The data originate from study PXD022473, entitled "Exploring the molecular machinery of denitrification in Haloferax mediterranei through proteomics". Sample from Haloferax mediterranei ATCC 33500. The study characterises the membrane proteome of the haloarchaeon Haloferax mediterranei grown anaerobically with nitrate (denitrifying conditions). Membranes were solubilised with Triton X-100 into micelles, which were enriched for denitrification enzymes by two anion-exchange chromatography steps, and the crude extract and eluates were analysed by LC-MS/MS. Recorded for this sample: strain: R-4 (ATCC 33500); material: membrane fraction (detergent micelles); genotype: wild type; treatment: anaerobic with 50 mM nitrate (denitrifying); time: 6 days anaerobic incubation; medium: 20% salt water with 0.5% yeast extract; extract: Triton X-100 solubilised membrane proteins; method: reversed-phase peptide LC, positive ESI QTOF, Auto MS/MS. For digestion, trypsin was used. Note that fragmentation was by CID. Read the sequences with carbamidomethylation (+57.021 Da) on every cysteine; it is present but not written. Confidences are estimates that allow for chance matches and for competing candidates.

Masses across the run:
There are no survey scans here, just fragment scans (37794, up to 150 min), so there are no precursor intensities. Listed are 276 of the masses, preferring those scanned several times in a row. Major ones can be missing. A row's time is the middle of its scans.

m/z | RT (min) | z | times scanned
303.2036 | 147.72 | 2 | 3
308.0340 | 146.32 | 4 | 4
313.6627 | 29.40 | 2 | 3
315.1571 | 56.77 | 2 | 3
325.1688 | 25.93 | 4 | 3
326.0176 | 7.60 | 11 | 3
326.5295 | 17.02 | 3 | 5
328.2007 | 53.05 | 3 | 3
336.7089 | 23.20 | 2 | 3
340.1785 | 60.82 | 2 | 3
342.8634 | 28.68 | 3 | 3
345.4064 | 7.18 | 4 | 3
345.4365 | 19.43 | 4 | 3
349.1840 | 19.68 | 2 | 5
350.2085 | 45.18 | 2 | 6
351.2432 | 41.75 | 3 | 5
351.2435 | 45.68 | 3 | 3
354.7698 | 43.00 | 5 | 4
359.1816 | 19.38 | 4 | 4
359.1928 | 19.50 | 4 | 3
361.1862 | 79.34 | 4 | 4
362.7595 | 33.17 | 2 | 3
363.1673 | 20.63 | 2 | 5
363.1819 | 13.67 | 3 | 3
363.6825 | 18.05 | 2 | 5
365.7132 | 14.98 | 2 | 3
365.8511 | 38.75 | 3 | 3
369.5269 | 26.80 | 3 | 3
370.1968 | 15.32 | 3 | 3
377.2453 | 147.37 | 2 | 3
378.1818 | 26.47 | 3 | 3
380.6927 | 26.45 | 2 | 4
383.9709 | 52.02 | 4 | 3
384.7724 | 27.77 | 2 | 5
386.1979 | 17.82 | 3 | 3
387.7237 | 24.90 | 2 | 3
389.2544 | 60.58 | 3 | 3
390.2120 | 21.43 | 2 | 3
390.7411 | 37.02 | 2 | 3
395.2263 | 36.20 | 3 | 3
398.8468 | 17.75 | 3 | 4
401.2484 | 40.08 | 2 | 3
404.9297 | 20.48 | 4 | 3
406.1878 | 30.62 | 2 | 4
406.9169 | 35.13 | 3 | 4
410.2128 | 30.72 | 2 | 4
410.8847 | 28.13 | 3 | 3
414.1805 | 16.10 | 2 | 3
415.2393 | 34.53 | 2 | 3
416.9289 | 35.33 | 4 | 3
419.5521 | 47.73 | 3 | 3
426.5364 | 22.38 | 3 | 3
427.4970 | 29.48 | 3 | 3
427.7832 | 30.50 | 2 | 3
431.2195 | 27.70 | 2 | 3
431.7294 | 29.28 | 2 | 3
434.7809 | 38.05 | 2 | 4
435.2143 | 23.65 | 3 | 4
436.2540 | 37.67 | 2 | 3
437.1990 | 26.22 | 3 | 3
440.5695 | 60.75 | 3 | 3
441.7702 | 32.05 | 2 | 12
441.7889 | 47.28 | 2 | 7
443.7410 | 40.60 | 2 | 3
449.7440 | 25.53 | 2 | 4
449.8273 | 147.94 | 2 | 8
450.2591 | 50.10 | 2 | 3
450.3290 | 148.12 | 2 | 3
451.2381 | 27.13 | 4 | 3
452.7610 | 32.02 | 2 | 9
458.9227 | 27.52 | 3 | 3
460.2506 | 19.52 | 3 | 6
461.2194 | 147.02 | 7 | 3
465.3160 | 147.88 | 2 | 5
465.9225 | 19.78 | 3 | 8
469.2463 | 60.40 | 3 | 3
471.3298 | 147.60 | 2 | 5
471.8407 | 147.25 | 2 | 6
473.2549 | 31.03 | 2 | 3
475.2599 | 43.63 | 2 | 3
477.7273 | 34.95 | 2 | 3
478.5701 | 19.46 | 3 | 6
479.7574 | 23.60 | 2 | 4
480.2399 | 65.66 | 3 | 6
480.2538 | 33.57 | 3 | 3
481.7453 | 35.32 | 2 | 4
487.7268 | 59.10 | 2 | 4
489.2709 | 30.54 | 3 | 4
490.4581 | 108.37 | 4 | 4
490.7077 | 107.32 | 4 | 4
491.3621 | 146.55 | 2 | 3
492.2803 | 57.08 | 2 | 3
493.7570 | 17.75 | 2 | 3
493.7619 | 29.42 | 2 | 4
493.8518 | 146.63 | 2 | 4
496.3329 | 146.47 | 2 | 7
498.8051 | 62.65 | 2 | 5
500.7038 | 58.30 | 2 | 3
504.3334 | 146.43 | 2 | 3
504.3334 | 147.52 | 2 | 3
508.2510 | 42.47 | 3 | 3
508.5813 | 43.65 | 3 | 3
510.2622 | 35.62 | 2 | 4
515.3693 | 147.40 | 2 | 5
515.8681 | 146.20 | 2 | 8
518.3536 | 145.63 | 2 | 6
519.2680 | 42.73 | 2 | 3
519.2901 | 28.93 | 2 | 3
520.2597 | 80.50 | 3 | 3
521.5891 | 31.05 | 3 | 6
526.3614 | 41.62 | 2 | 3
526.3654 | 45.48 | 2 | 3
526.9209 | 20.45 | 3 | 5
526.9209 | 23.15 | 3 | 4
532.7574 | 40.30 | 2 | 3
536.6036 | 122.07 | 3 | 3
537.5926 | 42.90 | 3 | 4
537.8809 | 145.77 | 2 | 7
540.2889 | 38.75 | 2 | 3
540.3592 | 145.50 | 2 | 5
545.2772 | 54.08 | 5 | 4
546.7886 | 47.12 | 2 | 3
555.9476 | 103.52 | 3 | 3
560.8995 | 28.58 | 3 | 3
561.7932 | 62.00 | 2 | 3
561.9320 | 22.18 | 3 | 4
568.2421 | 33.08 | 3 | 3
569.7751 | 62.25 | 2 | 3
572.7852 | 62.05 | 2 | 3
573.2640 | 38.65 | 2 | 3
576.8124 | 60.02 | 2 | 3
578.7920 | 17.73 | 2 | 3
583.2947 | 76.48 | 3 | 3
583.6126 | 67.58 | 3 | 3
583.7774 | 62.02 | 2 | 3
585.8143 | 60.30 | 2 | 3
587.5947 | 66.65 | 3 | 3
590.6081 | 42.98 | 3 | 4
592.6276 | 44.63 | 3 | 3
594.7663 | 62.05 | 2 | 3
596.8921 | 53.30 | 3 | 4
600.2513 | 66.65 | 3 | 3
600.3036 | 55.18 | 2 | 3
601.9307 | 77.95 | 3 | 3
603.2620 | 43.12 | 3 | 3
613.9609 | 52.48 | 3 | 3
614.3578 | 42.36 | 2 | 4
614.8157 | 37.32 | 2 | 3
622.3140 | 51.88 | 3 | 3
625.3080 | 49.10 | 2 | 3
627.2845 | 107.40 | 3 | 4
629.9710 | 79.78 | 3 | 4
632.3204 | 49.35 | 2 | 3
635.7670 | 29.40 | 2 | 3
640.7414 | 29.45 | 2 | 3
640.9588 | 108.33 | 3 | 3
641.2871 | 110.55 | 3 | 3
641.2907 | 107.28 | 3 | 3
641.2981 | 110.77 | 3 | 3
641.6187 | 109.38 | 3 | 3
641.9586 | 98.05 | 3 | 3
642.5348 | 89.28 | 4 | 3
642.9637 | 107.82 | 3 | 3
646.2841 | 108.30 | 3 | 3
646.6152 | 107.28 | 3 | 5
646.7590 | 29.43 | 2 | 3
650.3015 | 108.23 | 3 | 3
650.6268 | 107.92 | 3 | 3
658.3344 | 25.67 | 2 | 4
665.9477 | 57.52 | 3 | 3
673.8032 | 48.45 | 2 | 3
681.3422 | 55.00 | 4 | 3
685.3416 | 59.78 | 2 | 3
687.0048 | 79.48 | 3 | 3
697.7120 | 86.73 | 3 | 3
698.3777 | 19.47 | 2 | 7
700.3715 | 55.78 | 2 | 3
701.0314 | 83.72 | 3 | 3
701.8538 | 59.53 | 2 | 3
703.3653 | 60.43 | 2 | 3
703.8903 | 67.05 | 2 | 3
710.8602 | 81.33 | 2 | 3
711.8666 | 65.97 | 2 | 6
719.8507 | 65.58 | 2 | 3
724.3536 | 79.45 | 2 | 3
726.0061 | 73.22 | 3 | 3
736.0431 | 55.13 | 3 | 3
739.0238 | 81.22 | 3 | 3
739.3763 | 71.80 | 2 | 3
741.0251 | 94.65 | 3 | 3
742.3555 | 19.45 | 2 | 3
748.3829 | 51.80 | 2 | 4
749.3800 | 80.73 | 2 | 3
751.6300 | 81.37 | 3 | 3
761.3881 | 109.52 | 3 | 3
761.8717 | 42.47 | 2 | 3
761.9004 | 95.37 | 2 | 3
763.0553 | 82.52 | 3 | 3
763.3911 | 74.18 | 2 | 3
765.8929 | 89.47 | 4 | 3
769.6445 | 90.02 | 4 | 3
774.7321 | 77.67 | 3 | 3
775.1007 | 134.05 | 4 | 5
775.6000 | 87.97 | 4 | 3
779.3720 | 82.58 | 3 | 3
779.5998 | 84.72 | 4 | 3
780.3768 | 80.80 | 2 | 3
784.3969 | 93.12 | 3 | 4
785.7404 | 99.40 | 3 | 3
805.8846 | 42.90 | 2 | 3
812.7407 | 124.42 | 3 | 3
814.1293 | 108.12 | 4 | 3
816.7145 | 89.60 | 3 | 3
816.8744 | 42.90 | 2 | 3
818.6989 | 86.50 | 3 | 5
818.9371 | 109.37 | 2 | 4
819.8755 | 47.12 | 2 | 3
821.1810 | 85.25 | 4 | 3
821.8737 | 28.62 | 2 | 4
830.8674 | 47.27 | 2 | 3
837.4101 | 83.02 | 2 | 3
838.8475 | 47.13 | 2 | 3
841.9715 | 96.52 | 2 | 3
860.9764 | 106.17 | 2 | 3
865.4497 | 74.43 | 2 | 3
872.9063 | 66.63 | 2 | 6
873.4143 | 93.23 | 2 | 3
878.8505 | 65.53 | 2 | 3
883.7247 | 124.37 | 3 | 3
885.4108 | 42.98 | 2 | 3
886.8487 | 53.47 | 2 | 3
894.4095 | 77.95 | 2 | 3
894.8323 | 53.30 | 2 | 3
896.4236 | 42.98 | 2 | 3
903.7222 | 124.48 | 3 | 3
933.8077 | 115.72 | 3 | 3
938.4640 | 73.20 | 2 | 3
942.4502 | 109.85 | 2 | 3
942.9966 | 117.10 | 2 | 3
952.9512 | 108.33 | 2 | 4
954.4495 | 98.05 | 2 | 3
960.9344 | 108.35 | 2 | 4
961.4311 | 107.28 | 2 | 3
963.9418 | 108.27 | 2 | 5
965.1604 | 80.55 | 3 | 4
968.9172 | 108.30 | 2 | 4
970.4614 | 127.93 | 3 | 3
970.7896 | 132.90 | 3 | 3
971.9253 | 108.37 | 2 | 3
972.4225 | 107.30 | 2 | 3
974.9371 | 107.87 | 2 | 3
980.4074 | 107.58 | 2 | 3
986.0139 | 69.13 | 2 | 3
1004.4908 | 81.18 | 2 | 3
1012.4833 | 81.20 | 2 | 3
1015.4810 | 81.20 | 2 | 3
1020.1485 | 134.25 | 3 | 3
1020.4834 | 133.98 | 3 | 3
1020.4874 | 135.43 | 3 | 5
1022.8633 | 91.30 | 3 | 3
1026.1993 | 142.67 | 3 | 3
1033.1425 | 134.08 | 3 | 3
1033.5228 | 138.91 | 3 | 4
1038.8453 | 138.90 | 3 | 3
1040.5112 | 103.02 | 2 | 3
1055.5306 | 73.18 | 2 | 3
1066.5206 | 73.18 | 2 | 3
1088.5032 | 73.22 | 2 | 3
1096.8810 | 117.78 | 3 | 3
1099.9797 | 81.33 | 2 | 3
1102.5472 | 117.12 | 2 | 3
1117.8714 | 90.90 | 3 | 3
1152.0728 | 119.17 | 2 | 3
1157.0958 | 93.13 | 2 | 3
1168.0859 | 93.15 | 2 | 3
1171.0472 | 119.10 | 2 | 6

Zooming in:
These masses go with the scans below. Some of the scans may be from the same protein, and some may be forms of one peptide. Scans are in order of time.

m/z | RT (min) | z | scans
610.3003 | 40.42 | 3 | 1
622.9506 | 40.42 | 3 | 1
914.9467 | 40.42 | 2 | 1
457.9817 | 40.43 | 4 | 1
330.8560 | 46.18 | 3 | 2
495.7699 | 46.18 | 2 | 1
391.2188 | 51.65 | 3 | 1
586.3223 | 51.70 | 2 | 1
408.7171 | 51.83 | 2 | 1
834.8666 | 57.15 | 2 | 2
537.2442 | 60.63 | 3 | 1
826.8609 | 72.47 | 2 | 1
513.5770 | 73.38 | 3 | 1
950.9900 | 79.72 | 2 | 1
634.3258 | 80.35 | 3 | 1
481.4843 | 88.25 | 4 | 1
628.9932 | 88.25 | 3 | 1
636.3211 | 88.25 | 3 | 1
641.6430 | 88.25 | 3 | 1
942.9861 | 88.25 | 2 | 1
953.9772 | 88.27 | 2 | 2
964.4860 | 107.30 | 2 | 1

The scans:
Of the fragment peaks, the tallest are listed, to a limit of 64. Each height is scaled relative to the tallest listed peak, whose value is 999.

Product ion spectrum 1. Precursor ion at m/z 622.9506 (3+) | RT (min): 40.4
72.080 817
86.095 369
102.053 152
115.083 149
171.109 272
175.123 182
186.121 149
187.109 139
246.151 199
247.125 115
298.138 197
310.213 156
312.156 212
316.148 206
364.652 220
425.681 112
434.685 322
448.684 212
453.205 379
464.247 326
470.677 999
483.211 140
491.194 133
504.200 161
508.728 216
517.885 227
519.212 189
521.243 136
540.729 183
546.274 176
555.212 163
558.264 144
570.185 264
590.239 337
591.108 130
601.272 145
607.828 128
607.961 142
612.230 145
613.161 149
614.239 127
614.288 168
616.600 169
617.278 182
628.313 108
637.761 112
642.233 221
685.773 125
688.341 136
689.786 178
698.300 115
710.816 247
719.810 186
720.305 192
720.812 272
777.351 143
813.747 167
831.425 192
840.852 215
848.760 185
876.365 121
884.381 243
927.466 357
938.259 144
Interpreted peaks:
246.151,y2 +AR
546.274,y4 +YH
688.341,y6 +AA
927.466,y9 +PAA
464.247,y9++
540.729,y10++ +D[Cation:Ca]
719.810,y13++ +EQT
840.852,y15++ +EI
884.381,y16++ +S
187.109,b2 +VS
316.148,b3 +E
558.264,b5 +IE
298.138,b3-H2O
617.278,precursor-NH3+++
72.080,imm. V
86.095,imm. L/I
720.305,y13++ isotope
720.812,y13++ 2nd isotope
Likeliest peptide: VSEIEQTDPAAAAYHAR, carrying a calcium ion in place of two protons (+37.947 Da) at an undetermined site (90%)

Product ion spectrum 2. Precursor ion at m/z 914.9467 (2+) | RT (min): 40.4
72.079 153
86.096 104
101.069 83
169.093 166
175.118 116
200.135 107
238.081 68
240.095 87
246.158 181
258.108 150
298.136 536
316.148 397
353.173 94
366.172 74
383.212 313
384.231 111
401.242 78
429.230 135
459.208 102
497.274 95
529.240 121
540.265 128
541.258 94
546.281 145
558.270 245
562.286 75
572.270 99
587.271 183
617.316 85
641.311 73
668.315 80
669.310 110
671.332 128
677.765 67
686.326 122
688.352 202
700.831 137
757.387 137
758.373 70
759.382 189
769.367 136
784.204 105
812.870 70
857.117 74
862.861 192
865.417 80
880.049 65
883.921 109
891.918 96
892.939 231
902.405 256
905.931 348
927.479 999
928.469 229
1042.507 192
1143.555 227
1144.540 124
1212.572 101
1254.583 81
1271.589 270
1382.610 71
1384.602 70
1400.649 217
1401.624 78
Relative to scan 1, this peptide measures about 37.95 Da lighter. The peaks in common include scan 1's b3, b5, y2, y4, y6 and y9. Moved by the same mass, divided by the ion's charge: that scan's y13++ to 700.831, y16++ to 865.417.
Interpreted peaks:
175.118,y1 +R
246.158,y2 +A
383.212,y3 +H
546.281,y4 +Y
617.316,y5 +A
688.352,y6 +A
759.382,y7 +A
927.479,y9 +PA
1042.507,y10 +D
1143.555,y11 +T
572.270,y11++
1271.589,y12 +Q
1400.649,y13 +E
700.831,y13++
757.387,y14++ +I
865.417,y16++ +SE
316.148,b3 +VSE
429.230,b4 +I
558.270,b5 +E
686.326,b6 +Q
902.405,b8 +TD
1212.572,b12
671.332,y6-NH3
1254.583,y12-NH3
298.136,b3-H2O
540.265,b5-H2O
668.315,b6-H2O
669.310,b6-NH3
769.367,b7-H2O
905.931,precursor-H2O++
240.095,int EQ-H2O
258.108,int EQ
459.208,int SEIE
72.079,imm. V
86.096,imm. L/I
101.069,imm. Q
Likeliest peptide: VSEIEQTDPAAAAYHAR (99%)

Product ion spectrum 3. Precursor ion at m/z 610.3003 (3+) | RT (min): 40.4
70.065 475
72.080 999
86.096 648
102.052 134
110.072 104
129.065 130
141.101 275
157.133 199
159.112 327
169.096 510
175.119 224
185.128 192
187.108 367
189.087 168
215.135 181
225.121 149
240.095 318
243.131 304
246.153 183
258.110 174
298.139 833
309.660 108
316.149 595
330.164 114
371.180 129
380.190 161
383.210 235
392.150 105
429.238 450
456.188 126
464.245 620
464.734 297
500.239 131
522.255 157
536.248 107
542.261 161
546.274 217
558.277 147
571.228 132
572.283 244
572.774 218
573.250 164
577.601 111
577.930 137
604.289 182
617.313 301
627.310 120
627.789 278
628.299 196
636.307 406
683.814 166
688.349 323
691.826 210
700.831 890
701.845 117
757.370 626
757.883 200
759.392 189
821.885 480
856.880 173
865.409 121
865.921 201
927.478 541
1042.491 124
The same neutral mass as scan 2, in a different charge state and at about the same time. Recurring here: scan 2's y6, y7, y9, y10, y11++, y13++, y14++ and y16++.
Interpreted peaks:
175.119,y1 +R
246.153,y2 +A
383.210,y3 +H
546.274,y4 +Y
617.313,y5 +A
688.349,y6 +A
759.392,y7 +A
927.478,y9 +PA
464.245,y9++
1042.491,y10 +D
572.283,y11++ +T
636.307,y12++ +Q
700.831,y13++ +E
757.370,y14++ +I
821.885,y15++ +E
865.409,y16++ +S
187.108,b2 +VS
316.149,b3 +E
429.238,b4 +I
558.277,b5 +E
627.310,y12-H2O++
627.789,y12-NH3++
691.826,y13-H2O++
169.096,b2-H2O
298.139,b3-H2O
159.112,a2
604.289,precursor-H2O+++
225.121,int EI-H2O
240.095,int EQ-H2O
243.131,int EI
258.110,int EQ
330.164,int SEI
70.065,imm. P
72.080,imm. V
86.096,imm. L/I
110.072,imm. H
Likeliest peptide: VSEIEQTDPAAAAYHAR (99%)

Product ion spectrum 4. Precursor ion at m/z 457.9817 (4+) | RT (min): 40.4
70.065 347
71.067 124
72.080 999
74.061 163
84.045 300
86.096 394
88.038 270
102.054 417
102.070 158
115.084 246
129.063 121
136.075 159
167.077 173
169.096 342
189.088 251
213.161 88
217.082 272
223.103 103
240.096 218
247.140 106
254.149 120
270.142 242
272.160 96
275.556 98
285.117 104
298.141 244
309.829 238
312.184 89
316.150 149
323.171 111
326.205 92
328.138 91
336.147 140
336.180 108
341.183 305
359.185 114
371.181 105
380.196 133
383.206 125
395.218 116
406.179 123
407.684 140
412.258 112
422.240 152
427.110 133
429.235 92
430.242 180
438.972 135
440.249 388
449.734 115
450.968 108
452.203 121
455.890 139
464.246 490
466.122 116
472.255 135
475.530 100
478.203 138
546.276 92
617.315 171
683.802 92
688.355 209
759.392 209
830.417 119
Same neutral mass as scan 3, at another charge and at about the same time. Recurring here: that scan's b3, b4, y4, y5, y6, y7 and y9++.
Interpreted peaks:
546.276,y4
617.315,y5 +A
688.355,y6 +A
759.392,y7 +A
380.196,y7++
830.417,y8 +A
464.246,y9++ +P
309.829,y9+++
316.150,b3 +VSE
429.235,b4 +I
169.096,b2-H2O
298.141,b3-H2O
70.065,imm. P
72.080,imm. V
74.061,imm. T
84.045,imm. E-H2O
86.096,imm. L/I
88.038,imm. D
102.054,imm. E
136.075,imm. Y
Likeliest peptide: VSEIEQTDPAAAAYHAR (90%)

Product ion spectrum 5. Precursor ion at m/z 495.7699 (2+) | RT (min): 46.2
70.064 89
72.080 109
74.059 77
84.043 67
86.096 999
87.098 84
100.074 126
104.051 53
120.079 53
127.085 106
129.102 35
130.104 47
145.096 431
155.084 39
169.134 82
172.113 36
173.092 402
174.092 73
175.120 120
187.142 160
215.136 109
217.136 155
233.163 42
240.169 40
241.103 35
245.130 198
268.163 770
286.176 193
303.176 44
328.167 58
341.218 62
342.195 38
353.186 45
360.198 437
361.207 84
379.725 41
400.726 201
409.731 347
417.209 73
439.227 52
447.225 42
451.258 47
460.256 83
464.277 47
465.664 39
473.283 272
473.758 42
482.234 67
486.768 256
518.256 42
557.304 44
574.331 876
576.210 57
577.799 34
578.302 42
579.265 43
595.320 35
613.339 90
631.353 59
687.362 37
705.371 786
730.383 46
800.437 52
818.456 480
Interpreted peaks:
175.120,y1 +R
303.176,y2 +Q
360.198,y3 +G
473.283,y4 +L
574.331,y5 +T
705.371,y6 +M
353.186,y6++
818.456,y7 +L
409.731,y7++
460.256,y8++ +T
173.092,b2 +AT
286.176,b3 +L
631.353,b6 +MTL
557.304,y5-NH3
687.362,y6-H2O
800.437,y7-H2O
400.726,y7-H2O++
155.084,b2-H2O
268.163,b3-H2O
613.339,b6-H2O
145.096,a2
486.768,precursor-H2O++
217.136,int LM-CO
245.130,int LM
447.225,int TLMT
74.059,imm. T
86.096,imm. L/I
104.051,imm. M
Likeliest peptide: ATLMTLGQR (90%)

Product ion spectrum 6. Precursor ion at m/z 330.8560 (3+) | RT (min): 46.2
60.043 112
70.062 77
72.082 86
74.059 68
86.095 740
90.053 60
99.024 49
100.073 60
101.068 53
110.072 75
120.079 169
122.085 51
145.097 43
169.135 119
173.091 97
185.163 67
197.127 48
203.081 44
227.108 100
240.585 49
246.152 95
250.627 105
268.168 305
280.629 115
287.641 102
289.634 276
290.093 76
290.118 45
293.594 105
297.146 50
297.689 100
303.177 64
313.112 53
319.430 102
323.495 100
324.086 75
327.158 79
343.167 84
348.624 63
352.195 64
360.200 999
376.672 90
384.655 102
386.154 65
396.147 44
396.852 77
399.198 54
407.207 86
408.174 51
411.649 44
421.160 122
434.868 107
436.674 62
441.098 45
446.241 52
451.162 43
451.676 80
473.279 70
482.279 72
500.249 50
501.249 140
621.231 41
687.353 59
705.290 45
The same neutral mass as scan 5, in a different charge state and at about the same time. Recurring here: that scan's b2, y2, y3 and y4.
Interpreted peaks:
303.177,y2 +QR
360.200,y3 +G
473.279,y4 +L
173.091,b2 +AT
343.167,y3-NH3
687.353,y6-H2O
268.168,b3-H2O
399.198,b4-H2O
500.249,b5-H2O
145.097,a2
74.059,imm. T
86.095,imm. L/I
Likeliest peptide: ATLMTLGQR (90%)

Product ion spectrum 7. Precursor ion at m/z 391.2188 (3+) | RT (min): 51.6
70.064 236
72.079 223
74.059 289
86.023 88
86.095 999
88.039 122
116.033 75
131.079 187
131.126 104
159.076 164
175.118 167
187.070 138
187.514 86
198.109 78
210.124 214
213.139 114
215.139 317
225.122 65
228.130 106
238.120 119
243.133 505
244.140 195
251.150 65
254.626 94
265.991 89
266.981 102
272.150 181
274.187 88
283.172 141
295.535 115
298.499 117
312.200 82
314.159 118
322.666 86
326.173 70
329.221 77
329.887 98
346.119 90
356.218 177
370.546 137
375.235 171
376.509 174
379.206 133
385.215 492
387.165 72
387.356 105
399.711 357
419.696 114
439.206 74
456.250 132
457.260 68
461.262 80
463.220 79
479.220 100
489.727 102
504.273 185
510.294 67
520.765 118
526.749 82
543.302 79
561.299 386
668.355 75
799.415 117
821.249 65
Interpreted peaks:
175.118,y1 +R
274.187,y2 +V
375.235,y3 +T
504.273,y4 +E
561.299,y5 +G
243.133,b2 +LE
356.218,b3 +L
510.294,b5 +PG
668.355,b7 +TG
272.150,y5-H2O++
322.666,y6-H2O++
399.711,y8-H2O++
456.250,y9-H2O++
520.765,y10-H2O++
225.122,b2-H2O
215.139,a2
385.215,precursor-H2O+++
159.076,int GT
187.070,int GE
70.064,imm. P
72.079,imm. V
86.095,imm. L/I
Likeliest peptide: LELPGTGETVR (99%)

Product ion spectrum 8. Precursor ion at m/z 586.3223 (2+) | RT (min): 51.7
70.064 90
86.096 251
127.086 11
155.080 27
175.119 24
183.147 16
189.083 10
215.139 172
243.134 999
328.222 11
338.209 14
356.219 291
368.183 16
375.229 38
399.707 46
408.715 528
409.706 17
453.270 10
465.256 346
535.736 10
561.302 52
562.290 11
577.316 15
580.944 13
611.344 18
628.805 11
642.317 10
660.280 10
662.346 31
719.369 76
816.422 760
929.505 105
Same neutral mass as scan 7, at another charge and at about the same time. The peaks in common include that scan's b2, b3, y1 and y5.
Interpreted peaks:
175.119,y1 +R
561.302,y5
662.346,y6 +T
719.369,y7 +G
816.422,y8 +P
408.715,y8++
929.505,y9 +L
465.256,y9++
243.134,b2 +LE
356.219,b3 +L
453.270,b4 +P
611.344,b6 +GT
399.707,y8-H2O++
338.209,b3-H2O
215.139,a2
328.222,a3
577.316,precursor-H2O++
127.086,int PG-CO
155.080,int PG
70.064,imm. P
86.096,imm. L/I
Likeliest peptide: LELPGTGETVR (99%)

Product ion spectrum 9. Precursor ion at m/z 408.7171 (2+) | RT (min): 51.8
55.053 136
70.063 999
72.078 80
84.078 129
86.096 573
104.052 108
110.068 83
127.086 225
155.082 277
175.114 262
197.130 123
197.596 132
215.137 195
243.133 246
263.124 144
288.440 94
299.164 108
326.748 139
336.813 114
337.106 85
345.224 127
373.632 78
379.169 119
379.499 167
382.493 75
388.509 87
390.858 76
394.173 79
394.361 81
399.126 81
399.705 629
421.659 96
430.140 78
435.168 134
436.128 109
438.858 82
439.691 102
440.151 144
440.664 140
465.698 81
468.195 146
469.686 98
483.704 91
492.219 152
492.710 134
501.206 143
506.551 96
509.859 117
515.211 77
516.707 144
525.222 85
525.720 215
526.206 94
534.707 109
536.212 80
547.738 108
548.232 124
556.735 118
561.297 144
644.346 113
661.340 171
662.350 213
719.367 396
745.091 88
Relative to scan 8, the neutral mass is about 355.21 Da lighter. The peaks in common include that scan's y5, y6 and y7.
Interpreted peaks:
561.297,y5
662.350,y6 +T
719.367,y7 +G
155.082,b2 +PG
644.346,y6-H2O
525.222,b6-H2O
127.086,a2
399.705,precursor-H2O++
70.063,imm. P
72.078,imm. V
Likeliest peptide: PGTGETVR (55%) / none of these (45%)

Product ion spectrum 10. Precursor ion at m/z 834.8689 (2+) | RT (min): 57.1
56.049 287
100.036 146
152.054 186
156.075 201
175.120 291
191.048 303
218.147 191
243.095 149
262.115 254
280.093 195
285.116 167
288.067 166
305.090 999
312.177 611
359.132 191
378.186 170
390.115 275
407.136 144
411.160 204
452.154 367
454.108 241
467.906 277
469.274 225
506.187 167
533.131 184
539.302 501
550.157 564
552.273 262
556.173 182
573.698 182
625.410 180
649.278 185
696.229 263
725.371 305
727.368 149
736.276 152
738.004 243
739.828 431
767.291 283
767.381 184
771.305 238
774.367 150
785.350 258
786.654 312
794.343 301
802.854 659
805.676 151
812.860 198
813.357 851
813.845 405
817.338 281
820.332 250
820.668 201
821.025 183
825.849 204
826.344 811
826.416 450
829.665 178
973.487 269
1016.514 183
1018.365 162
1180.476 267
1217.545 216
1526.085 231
Interpreted peaks:
175.120,y1 +R
312.177,y2 +H
539.302,y4 +VQ
725.371,y6 +GE
826.416,y7 +T
973.487,y8 +F
1217.545,y10 +DE
739.828,y12++ +NF
191.048,b1 +[Carbamyl]-M[Oxidation]
305.090,b2 +N
452.154,b3 +F
696.229,b5 +DE
288.067,b2-NH3
550.157,b4-NH3
802.854,precursor-CH4SO++
825.849,precursor-H2O++
826.344,precursor-NH3++
506.187,int NFDE
Likeliest peptide: [Carbamyl]-M[Oxidation]NFDEFTGEVQHR (90%)

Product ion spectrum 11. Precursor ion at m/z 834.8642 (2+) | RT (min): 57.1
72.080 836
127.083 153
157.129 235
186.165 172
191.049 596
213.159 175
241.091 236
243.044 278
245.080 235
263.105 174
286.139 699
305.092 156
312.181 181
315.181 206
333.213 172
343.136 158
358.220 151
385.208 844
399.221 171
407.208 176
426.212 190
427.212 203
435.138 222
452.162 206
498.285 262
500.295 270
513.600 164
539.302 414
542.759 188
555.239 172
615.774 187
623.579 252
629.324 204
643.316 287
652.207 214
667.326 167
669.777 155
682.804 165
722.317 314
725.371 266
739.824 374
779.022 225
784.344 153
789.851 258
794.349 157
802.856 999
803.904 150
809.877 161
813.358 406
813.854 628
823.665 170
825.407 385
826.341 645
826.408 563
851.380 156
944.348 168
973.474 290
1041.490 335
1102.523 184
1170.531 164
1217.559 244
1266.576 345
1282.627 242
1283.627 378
Same precursor as scan 10 and at about the same time. Shared peaks include scan 10's b3, y2, y4, y6, y7, y8, y10 and y12++.
Interpreted peaks:
312.181,y2 +HR
539.302,y4 +VQ
725.371,y6 +GE
826.408,y7 +T
973.474,y8 +F
1102.523,y9 +E
1217.559,y10 +D
682.804,y11++ +F
739.824,y12++ +N
191.049,b1 +[Carbamyl]-M[Oxidation]
305.092,b2 +N
452.162,b3 +F
944.348,b7
542.759,y9-H2O++
241.091,b2-CH4SO
435.138,b3-NH3
802.856,precursor-CH4SO++
826.341,precursor-NH3++
286.139,int GEV
72.080,imm. V
Likeliest peptide: [Carbamyl]-M[Oxidation]NFDEFTGEVQHR (90%)

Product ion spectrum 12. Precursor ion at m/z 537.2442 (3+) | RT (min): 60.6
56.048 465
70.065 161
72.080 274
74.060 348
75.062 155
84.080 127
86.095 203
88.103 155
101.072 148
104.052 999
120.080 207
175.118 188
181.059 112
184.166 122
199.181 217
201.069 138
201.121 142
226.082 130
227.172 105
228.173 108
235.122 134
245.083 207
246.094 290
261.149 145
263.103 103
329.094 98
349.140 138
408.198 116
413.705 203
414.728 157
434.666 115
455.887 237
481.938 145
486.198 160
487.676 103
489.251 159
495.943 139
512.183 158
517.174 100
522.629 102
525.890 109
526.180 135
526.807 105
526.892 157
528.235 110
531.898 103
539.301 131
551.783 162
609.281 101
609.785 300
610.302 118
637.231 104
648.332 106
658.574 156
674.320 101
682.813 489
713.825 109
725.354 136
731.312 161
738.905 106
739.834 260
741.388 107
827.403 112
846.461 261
Relative to scan 11, the neutral mass is about 59.00 Da lighter. The peaks in common include that scan's y4, y11++ and y12++. Shifted by that mass: scan 11's b2 to 246.094.
Interpreted peaks:
175.118,y1 +R
539.301,y4 +VQH
413.705,y7++ +TGE
609.281,y10++ +DEF
682.813,y11++ +F
739.834,y12++ +N
246.094,b2 +MN
637.231,b5 +FDE
731.312,y12-NH3++
72.080,imm. V
74.060,imm. T
101.072,imm. Q
104.052,imm. M
120.080,imm. F
Likeliest peptide: MNFDEFTGEVQHR (99%)

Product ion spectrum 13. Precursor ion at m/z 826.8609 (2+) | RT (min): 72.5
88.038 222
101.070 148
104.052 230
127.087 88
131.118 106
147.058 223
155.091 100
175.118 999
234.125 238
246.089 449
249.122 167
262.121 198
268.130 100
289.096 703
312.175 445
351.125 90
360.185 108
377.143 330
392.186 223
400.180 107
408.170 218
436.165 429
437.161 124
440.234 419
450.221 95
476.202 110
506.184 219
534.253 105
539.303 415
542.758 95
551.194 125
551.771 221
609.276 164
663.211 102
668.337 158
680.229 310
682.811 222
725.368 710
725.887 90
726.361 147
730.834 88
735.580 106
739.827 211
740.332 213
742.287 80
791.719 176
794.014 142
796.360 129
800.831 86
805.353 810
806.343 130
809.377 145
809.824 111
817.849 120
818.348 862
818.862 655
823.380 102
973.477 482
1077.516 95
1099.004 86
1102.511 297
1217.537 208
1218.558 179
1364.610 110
Relative to scan 11, the neutral mass is about 16.01 Da lighter. The peaks in common include scan 11's y2, y4, y6, y8, y9, y10, y11++ and y12++. Moved by the same mass: scan 11's b3 to 436.165.
Interpreted peaks:
175.118,y1 +R
312.175,y2 +H
440.234,y3 +Q
539.303,y4 +V
668.337,y5 +E
725.368,y6 +G
973.477,y8 +FT
1102.511,y9 +E
551.771,y9++
1217.537,y10 +D
609.276,y10++
1364.610,y11 +F
682.811,y11++
739.827,y12++ +N
289.096,b2 +[Carbamyl]-MN
436.165,b3 +F
551.194,b4 +D
680.229,b5 +E
809.377,y7-NH3
542.758,y9-H2O++
730.834,y12-H2O++
663.211,b5-NH3
147.058,a1
408.170,a3
817.849,precursor-H2O++
818.348,precursor-NH3++
249.122,int FT
377.143,int NFD
506.184,int NFDE
88.038,imm. D
101.070,imm. Q
104.052,imm. M
740.332,y12++ isotope
Likeliest peptide: [Carbamyl]-MNFDEFTGEVQHR (90%)

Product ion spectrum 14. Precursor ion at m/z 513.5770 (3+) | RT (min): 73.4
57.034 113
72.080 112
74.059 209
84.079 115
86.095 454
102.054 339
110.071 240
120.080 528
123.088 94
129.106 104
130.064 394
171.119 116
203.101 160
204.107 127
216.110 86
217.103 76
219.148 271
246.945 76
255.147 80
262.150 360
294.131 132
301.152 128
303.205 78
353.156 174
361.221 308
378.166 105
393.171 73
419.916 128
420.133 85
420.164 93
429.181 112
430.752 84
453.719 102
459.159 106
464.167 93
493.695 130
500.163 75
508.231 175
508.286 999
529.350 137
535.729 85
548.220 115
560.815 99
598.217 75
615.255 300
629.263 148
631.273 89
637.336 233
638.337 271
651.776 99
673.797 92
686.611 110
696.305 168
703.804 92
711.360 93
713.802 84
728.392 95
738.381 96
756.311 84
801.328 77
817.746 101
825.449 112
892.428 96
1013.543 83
Interpreted peaks:
262.150,y2 +SR
361.221,y3 +V
508.286,y4 +F
637.336,y5 +E
738.381,y6 +T
353.156,b3 +SQH
615.255,b5 +FD
801.328,b6 +W
453.719,y7-H2O++
598.217,b5-NH3
673.797,b11-H2O++
378.166,int TEF
72.080,imm. V
102.054,imm. E
110.071,imm. H
120.080,imm. F
Likeliest peptide: SQHFDWTEFVSR (99%)

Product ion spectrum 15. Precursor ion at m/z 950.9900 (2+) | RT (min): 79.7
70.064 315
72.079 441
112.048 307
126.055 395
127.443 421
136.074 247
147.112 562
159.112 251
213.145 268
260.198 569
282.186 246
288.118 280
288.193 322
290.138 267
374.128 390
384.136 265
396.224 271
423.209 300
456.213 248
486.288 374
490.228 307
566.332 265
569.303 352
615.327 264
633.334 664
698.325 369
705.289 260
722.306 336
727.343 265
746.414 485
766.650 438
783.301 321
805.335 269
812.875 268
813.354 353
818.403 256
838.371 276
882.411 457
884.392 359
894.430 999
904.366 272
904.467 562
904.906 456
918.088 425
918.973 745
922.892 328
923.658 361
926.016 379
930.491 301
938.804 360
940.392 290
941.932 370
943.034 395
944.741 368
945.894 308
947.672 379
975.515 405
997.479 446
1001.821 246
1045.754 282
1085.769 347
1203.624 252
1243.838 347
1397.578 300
Interpreted peaks:
147.112,y1 +K
260.198,y2 +I
633.334,y5 +PM[Oxidation]E
746.414,y6 +L
904.467,y8 +AS
975.515,y9 +A
1203.624,y11 +DL
894.430,y17++
282.186,b3 +IPA
569.303,b6 +ESA
698.325,b7 +E
813.354,b8 +D
997.479,b10 +LA
615.327,y5-H2O
918.973,precursor-CH4SO++
288.118,int AES
70.064,imm. P
Likeliest peptide: IPAESAEDLAASLPM[Oxidation]EIK (99%)

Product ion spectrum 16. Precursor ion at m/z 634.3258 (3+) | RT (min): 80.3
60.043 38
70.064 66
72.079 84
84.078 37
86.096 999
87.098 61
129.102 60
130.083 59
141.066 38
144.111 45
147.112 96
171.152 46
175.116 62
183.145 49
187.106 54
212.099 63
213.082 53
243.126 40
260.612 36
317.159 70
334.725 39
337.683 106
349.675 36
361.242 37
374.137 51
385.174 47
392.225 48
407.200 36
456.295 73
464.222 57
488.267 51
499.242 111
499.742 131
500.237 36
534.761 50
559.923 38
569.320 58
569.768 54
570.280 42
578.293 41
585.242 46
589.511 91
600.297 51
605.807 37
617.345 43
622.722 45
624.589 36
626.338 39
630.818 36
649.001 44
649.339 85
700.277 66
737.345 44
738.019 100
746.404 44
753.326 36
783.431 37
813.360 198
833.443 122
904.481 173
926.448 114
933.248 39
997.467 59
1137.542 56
Same neutral mass as scan 15, in a different charge state. Shared peaks include scan 15's b8, b10, y1, y6 and y8.
Interpreted peaks:
147.112,y1 +K
746.404,y6
833.443,y7 +S
904.481,y8 +A
488.267,y9++ +A
813.360,b8
926.448,b9 +L
997.467,b10 +A
129.102,y1-H2O
1137.542,b12-H2O
374.137,int PM[Oxidation]E
385.174,int PAES
70.064,imm. P
86.096,imm. L/I
Likeliest peptide: IPAESAEDLAASLPM[Oxidation]EIK (90%)

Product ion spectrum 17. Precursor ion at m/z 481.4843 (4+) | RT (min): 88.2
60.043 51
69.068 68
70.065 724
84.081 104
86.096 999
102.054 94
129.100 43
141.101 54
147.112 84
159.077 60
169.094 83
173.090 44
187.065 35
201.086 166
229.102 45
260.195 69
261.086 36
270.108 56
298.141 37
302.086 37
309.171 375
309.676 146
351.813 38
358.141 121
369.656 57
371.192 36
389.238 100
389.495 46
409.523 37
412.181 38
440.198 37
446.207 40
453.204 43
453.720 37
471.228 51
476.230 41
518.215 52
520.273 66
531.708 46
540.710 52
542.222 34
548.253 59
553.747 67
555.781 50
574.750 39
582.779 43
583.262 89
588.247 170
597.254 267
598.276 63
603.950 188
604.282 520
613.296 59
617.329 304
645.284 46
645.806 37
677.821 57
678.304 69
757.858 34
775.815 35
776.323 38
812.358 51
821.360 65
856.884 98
Interpreted peaks:
147.112,y1 +K
260.195,y2 +I
389.238,y3 +E
520.273,y4 +M
617.329,y5 +P
309.171,y5++
613.296,y11++
677.821,y12++ +E
821.360,y15++ +ESA
856.884,y16++ +A
129.100,y1-H2O
604.282,y11-H2O++
812.358,y15-H2O++
141.101,int PA-CO
159.077,int SA
169.094,int PA
173.090,int AE-CO
201.086,int AE
298.141,int PAE
358.141,int PME
471.228,int LPME
60.043,imm. S
70.065,imm. P
84.081,imm. K-NH3
86.096,imm. L/I
102.054,imm. E
Likeliest peptide: IPAESAEDLAASLPMEIK plus a calcium ion in place of two protons (+37.947 Da), site not determined (90%)

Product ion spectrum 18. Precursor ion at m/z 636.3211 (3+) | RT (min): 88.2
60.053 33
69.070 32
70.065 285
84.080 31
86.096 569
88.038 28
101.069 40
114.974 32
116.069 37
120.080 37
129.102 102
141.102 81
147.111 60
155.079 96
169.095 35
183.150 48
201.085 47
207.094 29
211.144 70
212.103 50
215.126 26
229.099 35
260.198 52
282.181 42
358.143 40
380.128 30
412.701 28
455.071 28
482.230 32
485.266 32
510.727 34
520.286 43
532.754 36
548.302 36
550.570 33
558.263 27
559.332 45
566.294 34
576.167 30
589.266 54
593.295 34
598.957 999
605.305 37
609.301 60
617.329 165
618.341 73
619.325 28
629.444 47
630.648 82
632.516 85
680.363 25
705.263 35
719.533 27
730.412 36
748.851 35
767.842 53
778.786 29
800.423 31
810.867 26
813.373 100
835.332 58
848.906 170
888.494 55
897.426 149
Against scan 15, the neutral mass is about 5.98 Da heavier. The peaks in common include that scan's b3, y1 and y2. Shifted by that mass, divided by the ion's charge: scan 15's y17++ to 897.426.
Interpreted peaks:
147.111,y1 +K
260.198,y2 +I
520.286,y4 +ME
617.329,y5 +P
730.412,y6 +L
888.494,y8 +AS
605.305,y11++ +D[Cation:Na]LA
748.851,y14++ +SAE
813.373,y15++ +E
848.906,y16++ +A
897.426,y17++ +P
211.144,b2 +IP
282.181,b3 +A
835.332,b8
129.102,y1-H2O
800.423,y7-NH3
183.150,a2
630.648,precursor-NH3+++
141.102,int PA-CO
169.095,int PA
201.085,int AE
229.099,int PM
358.143,int PME
70.065,imm. P
84.080,imm. K-NH3
86.096,imm. L/I
Likeliest peptide: IPAESAEDLAASLPMEIK + a sodium ion in place of a proton (+21.982 Da) (site open) (90%)

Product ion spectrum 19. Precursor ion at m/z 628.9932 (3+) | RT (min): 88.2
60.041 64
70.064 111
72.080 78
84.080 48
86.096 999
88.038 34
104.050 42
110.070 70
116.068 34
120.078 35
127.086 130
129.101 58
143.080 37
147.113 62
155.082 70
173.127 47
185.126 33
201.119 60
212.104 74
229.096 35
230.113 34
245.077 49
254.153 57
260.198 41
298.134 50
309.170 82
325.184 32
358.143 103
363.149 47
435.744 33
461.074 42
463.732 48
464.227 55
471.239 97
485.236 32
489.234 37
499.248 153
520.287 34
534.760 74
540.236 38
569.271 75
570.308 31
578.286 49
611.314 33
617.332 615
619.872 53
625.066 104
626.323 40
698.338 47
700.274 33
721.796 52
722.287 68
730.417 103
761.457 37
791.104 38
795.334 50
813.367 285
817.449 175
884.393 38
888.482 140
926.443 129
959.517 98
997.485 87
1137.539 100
Relative to scan 16, this peptide measures about 16.00 Da lighter. The peaks in common include scan 16's b8, b9, b10 and y1. Shifted by that mass: that scan's y6 to 730.417, y7 to 817.449, y8 to 888.482.
Interpreted peaks:
147.113,y1 +K
260.198,y2 +I
520.287,y4 +ME
617.332,y5 +P
309.170,y5++
730.417,y6 +L
817.449,y7 +S
888.482,y8 +A
959.517,y9 +A
698.338,b7
813.367,b8 +D
926.443,b9 +L
997.485,b10 +A
129.101,y1-H2O
435.744,y8-H2O++
1137.539,b12-H2O
143.080,int AA
212.104,int AAS-H2O
230.113,int AAS
245.077,int ED
358.143,int PME
70.064,imm. P
84.080,imm. K-NH3
86.096,imm. L/I
104.050,imm. M
Likeliest peptide: IPAESAEDLAASLPMEIK (99%)

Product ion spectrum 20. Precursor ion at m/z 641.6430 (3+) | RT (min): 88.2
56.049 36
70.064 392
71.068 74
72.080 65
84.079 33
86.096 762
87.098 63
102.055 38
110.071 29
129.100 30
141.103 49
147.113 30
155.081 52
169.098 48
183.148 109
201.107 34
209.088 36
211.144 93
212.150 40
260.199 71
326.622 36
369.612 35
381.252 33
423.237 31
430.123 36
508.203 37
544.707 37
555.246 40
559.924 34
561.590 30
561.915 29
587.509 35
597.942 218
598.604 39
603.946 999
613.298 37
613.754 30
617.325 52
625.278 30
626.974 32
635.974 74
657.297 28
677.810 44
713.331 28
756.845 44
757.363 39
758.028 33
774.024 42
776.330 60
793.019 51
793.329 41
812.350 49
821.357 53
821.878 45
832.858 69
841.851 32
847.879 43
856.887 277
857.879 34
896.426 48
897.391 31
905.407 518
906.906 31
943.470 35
Same neutral mass as scan 17, in a different charge state and at about the same time. Shared peaks include scan 17's y1, y2, y5, y11++, y12++, y15++ and y16++.
Interpreted peaks:
147.113,y1 +K
260.199,y2 +I
617.325,y5 +PME
613.298,y11++
677.810,y12++ +E
713.331,y13++ +A
756.845,y14++ +S
821.357,y15++ +E
856.887,y16++ +A
905.407,y17++ +P
603.946,y17+++
211.144,b2 +IP
812.350,y15-H2O++
847.879,y16-H2O++
896.426,y17-H2O++
183.148,a2
635.974,precursor-NH3+++
141.103,int PA-CO
169.098,int PA
70.064,imm. P
86.096,imm. L/I
102.055,imm. E
71.068,imm. P isotope
87.098,imm. L/I isotope
Likeliest peptide: IPAESAEDLAASLPMEIK + a calcium ion in place of two protons (+37.947 Da) (site open) (90%)

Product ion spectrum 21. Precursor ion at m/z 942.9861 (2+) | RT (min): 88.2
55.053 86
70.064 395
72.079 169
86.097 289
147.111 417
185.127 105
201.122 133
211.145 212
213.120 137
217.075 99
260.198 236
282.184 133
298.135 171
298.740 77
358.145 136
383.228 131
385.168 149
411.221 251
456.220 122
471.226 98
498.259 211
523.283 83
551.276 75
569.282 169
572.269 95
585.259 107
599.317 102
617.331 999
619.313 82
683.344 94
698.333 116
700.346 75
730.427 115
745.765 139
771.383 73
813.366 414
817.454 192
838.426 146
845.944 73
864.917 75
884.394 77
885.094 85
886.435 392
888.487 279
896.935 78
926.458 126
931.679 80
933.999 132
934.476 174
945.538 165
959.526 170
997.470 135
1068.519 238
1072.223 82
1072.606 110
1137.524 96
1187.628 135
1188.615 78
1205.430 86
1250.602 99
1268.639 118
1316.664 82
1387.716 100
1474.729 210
Same neutral mass as scan 19, in a different charge state and at about the same time. The peaks in common include that scan's b10, y1, y2, y5, y6, y7, y8 and y9.
Interpreted peaks:
147.111,y1 +K
260.198,y2 +I
617.331,y5 +PME
730.427,y6 +L
817.454,y7 +S
888.487,y8 +A
959.526,y9 +A
1072.606,y10 +L
1187.628,y11 +D
1316.664,y12 +E
1387.716,y13 +A
1474.729,y14 +S
886.435,y17++ +PAE
211.145,b2 +IP
282.184,b3 +A
411.221,b4 +E
498.259,b5 +S
569.282,b6 +A
698.333,b7 +E
813.366,b8 +D
926.458,b9 +L
997.470,b10 +A
1068.519,b11 +A
1268.639,b13 +SL
599.317,y5-H2O
551.276,b6-H2O
1137.524,b12-H2O
1250.602,b13-H2O
383.228,a4
934.476,precursor-NH3++
185.127,int LA
201.122,int SL
358.145,int PME
471.226,int LPME
70.064,imm. P
86.097,imm. L/I
Likeliest peptide: IPAESAEDLAASLPMEIK (99%)

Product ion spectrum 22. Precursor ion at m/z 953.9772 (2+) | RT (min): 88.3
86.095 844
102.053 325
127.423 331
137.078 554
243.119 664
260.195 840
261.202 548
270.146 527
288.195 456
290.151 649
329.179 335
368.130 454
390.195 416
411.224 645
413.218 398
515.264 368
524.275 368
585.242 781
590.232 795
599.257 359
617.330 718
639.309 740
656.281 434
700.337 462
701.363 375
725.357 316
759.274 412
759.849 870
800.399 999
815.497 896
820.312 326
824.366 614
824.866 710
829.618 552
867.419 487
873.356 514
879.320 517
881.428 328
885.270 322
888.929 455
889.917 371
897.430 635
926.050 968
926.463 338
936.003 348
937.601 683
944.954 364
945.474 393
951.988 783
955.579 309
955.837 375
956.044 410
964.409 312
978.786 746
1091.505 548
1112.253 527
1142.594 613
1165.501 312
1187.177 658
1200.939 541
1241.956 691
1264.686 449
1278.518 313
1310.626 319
Interpreted peaks:
260.195,y2 +IK
639.309,y5 +PME[Cation:Na]
897.430,y17++
411.224,b4
926.463,b9
888.929,y17-NH3++
944.954,precursor-H2O++
945.474,precursor-NH3++
86.095,imm. L/I
Likeliest peptide: IPAESAEDLAASLPMEIK plus a sodium ion in place of a proton (+21.982 Da), site not determined (25%) / none of these (75%)

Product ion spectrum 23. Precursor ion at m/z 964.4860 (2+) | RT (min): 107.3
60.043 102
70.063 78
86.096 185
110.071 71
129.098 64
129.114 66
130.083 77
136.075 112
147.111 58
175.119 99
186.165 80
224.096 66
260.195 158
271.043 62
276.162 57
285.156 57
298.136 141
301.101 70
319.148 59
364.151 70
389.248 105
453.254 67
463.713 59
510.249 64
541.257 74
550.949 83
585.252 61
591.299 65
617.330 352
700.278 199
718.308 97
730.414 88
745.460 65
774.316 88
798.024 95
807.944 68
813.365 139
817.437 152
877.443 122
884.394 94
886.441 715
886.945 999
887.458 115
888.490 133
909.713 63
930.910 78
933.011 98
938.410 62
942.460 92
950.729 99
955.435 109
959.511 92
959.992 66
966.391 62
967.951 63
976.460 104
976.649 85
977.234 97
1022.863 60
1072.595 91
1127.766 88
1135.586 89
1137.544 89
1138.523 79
Compared with scan 19, this peptide measures about 43.00 Da heavier. Recurring here: scan 19's y1, y2, y5, y6, y7, y8 and y9.
Interpreted peaks:
147.111,y1 +K
260.195,y2 +I
617.330,y5 +PME
730.414,y6 +L
817.437,y7 +S
888.490,y8 +A
959.511,y9 +A
1072.595,y10 +L
886.441,y17++
541.257,b5
130.083,y1-NH3
877.443,y17-H2O++
298.136,int PAE
70.063,imm. P
86.096,imm. L/I
886.945,y17++ isotope
Likeliest peptide: [Carbamyl]-IPAESAEDLAASLPMEIK (90%)

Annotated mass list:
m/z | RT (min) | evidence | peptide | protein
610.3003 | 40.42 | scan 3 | VSEIEQTDPAAAAYHAR | DUF2267 domain-containing protein (I3R5H2)
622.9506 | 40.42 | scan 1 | VSEIEQTDPAAAAYHAR plus a calcium ion in place of two protons (+37.947 Da), site not determined | DUF2267 domain-containing protein (I3R5H2)
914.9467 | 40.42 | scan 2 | VSEIEQTDPAAAAYHAR | DUF2267 domain-containing protein (I3R5H2)
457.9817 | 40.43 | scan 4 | VSEIEQTDPAAAAYHAR | DUF2267 domain-containing protein (I3R5H2)
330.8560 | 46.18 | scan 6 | ATLMTLGQR | DUF2267 domain-containing protein (I3R5H2)
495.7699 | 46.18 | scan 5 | ATLMTLGQR | DUF2267 domain-containing protein (I3R5H2)
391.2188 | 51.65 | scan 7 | LELPGTGETVR | DUF2267 domain-containing protein (I3R5H2)
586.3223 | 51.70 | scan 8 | LELPGTGETVR | DUF2267 domain-containing protein (I3R5H2)
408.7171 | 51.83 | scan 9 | PGTGETVR (uncertain) | DUF2267 domain-containing protein (I3R5H2), if the peptide is right
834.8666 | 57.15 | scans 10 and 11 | [Carbamyl]-M[Oxidation]NFDEFTGEVQHR | DUF2267 domain-containing protein (I3R5H2)
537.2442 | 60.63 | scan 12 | MNFDEFTGEVQHR | DUF2267 domain-containing protein (I3R5H2)
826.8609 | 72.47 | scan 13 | [Carbamyl]-MNFDEFTGEVQHR | DUF2267 domain-containing protein (I3R5H2)
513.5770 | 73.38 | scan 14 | SQHFDWTEFVSR | DUF2267 domain-containing protein (I3R5H2)
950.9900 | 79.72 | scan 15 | IPAESAEDLAASLPM[Oxidation]EIK | DUF2267 domain-containing protein (I3R5H2)
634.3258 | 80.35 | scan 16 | IPAESAEDLAASLPM[Oxidation]EIK | DUF2267 domain-containing protein (I3R5H2)
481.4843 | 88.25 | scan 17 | IPAESAEDLAASLPMEIK with a calcium ion in place of two protons (+37.947 Da) (unlocalised) | DUF2267 domain-containing protein (I3R5H2)
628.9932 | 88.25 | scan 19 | IPAESAEDLAASLPMEIK | DUF2267 domain-containing protein (I3R5H2)
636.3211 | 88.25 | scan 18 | IPAESAEDLAASLPMEIK with a sodium ion in place of a proton (+21.982 Da) (unlocalised) | DUF2267 domain-containing protein (I3R5H2)
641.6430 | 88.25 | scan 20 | IPAESAEDLAASLPMEIK with a calcium ion in place of two protons (+37.947 Da); the site is not settled | DUF2267 domain-containing protein (I3R5H2)
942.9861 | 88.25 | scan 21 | IPAESAEDLAASLPMEIK | DUF2267 domain-containing protein (I3R5H2)
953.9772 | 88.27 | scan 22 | IPAESAEDLAASLPMEIK with a sodium ion in place of a proton (+21.982 Da) (unlocalised) (only a guess) | DUF2267 domain-containing protein (I3R5H2), if the peptide is right
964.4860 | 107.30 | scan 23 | [Carbamyl]-IPAESAEDLAASLPMEIK | DUF2267 domain-containing protein (I3R5H2)

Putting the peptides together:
- Scans 1, 2, 3, 4, 5, 6, 7, 8, 10, 11, 12, 13, 14, 15, 16, 17, 18, 19, 20, 21 and 23: 6 peptides of DUF2267 domain-containing protein (HFX_1777, I3R5H2). These scans cover residues 1-24, 28-54 and 65-93 of its 141 residues. Scans 9 and 22 may belong here too.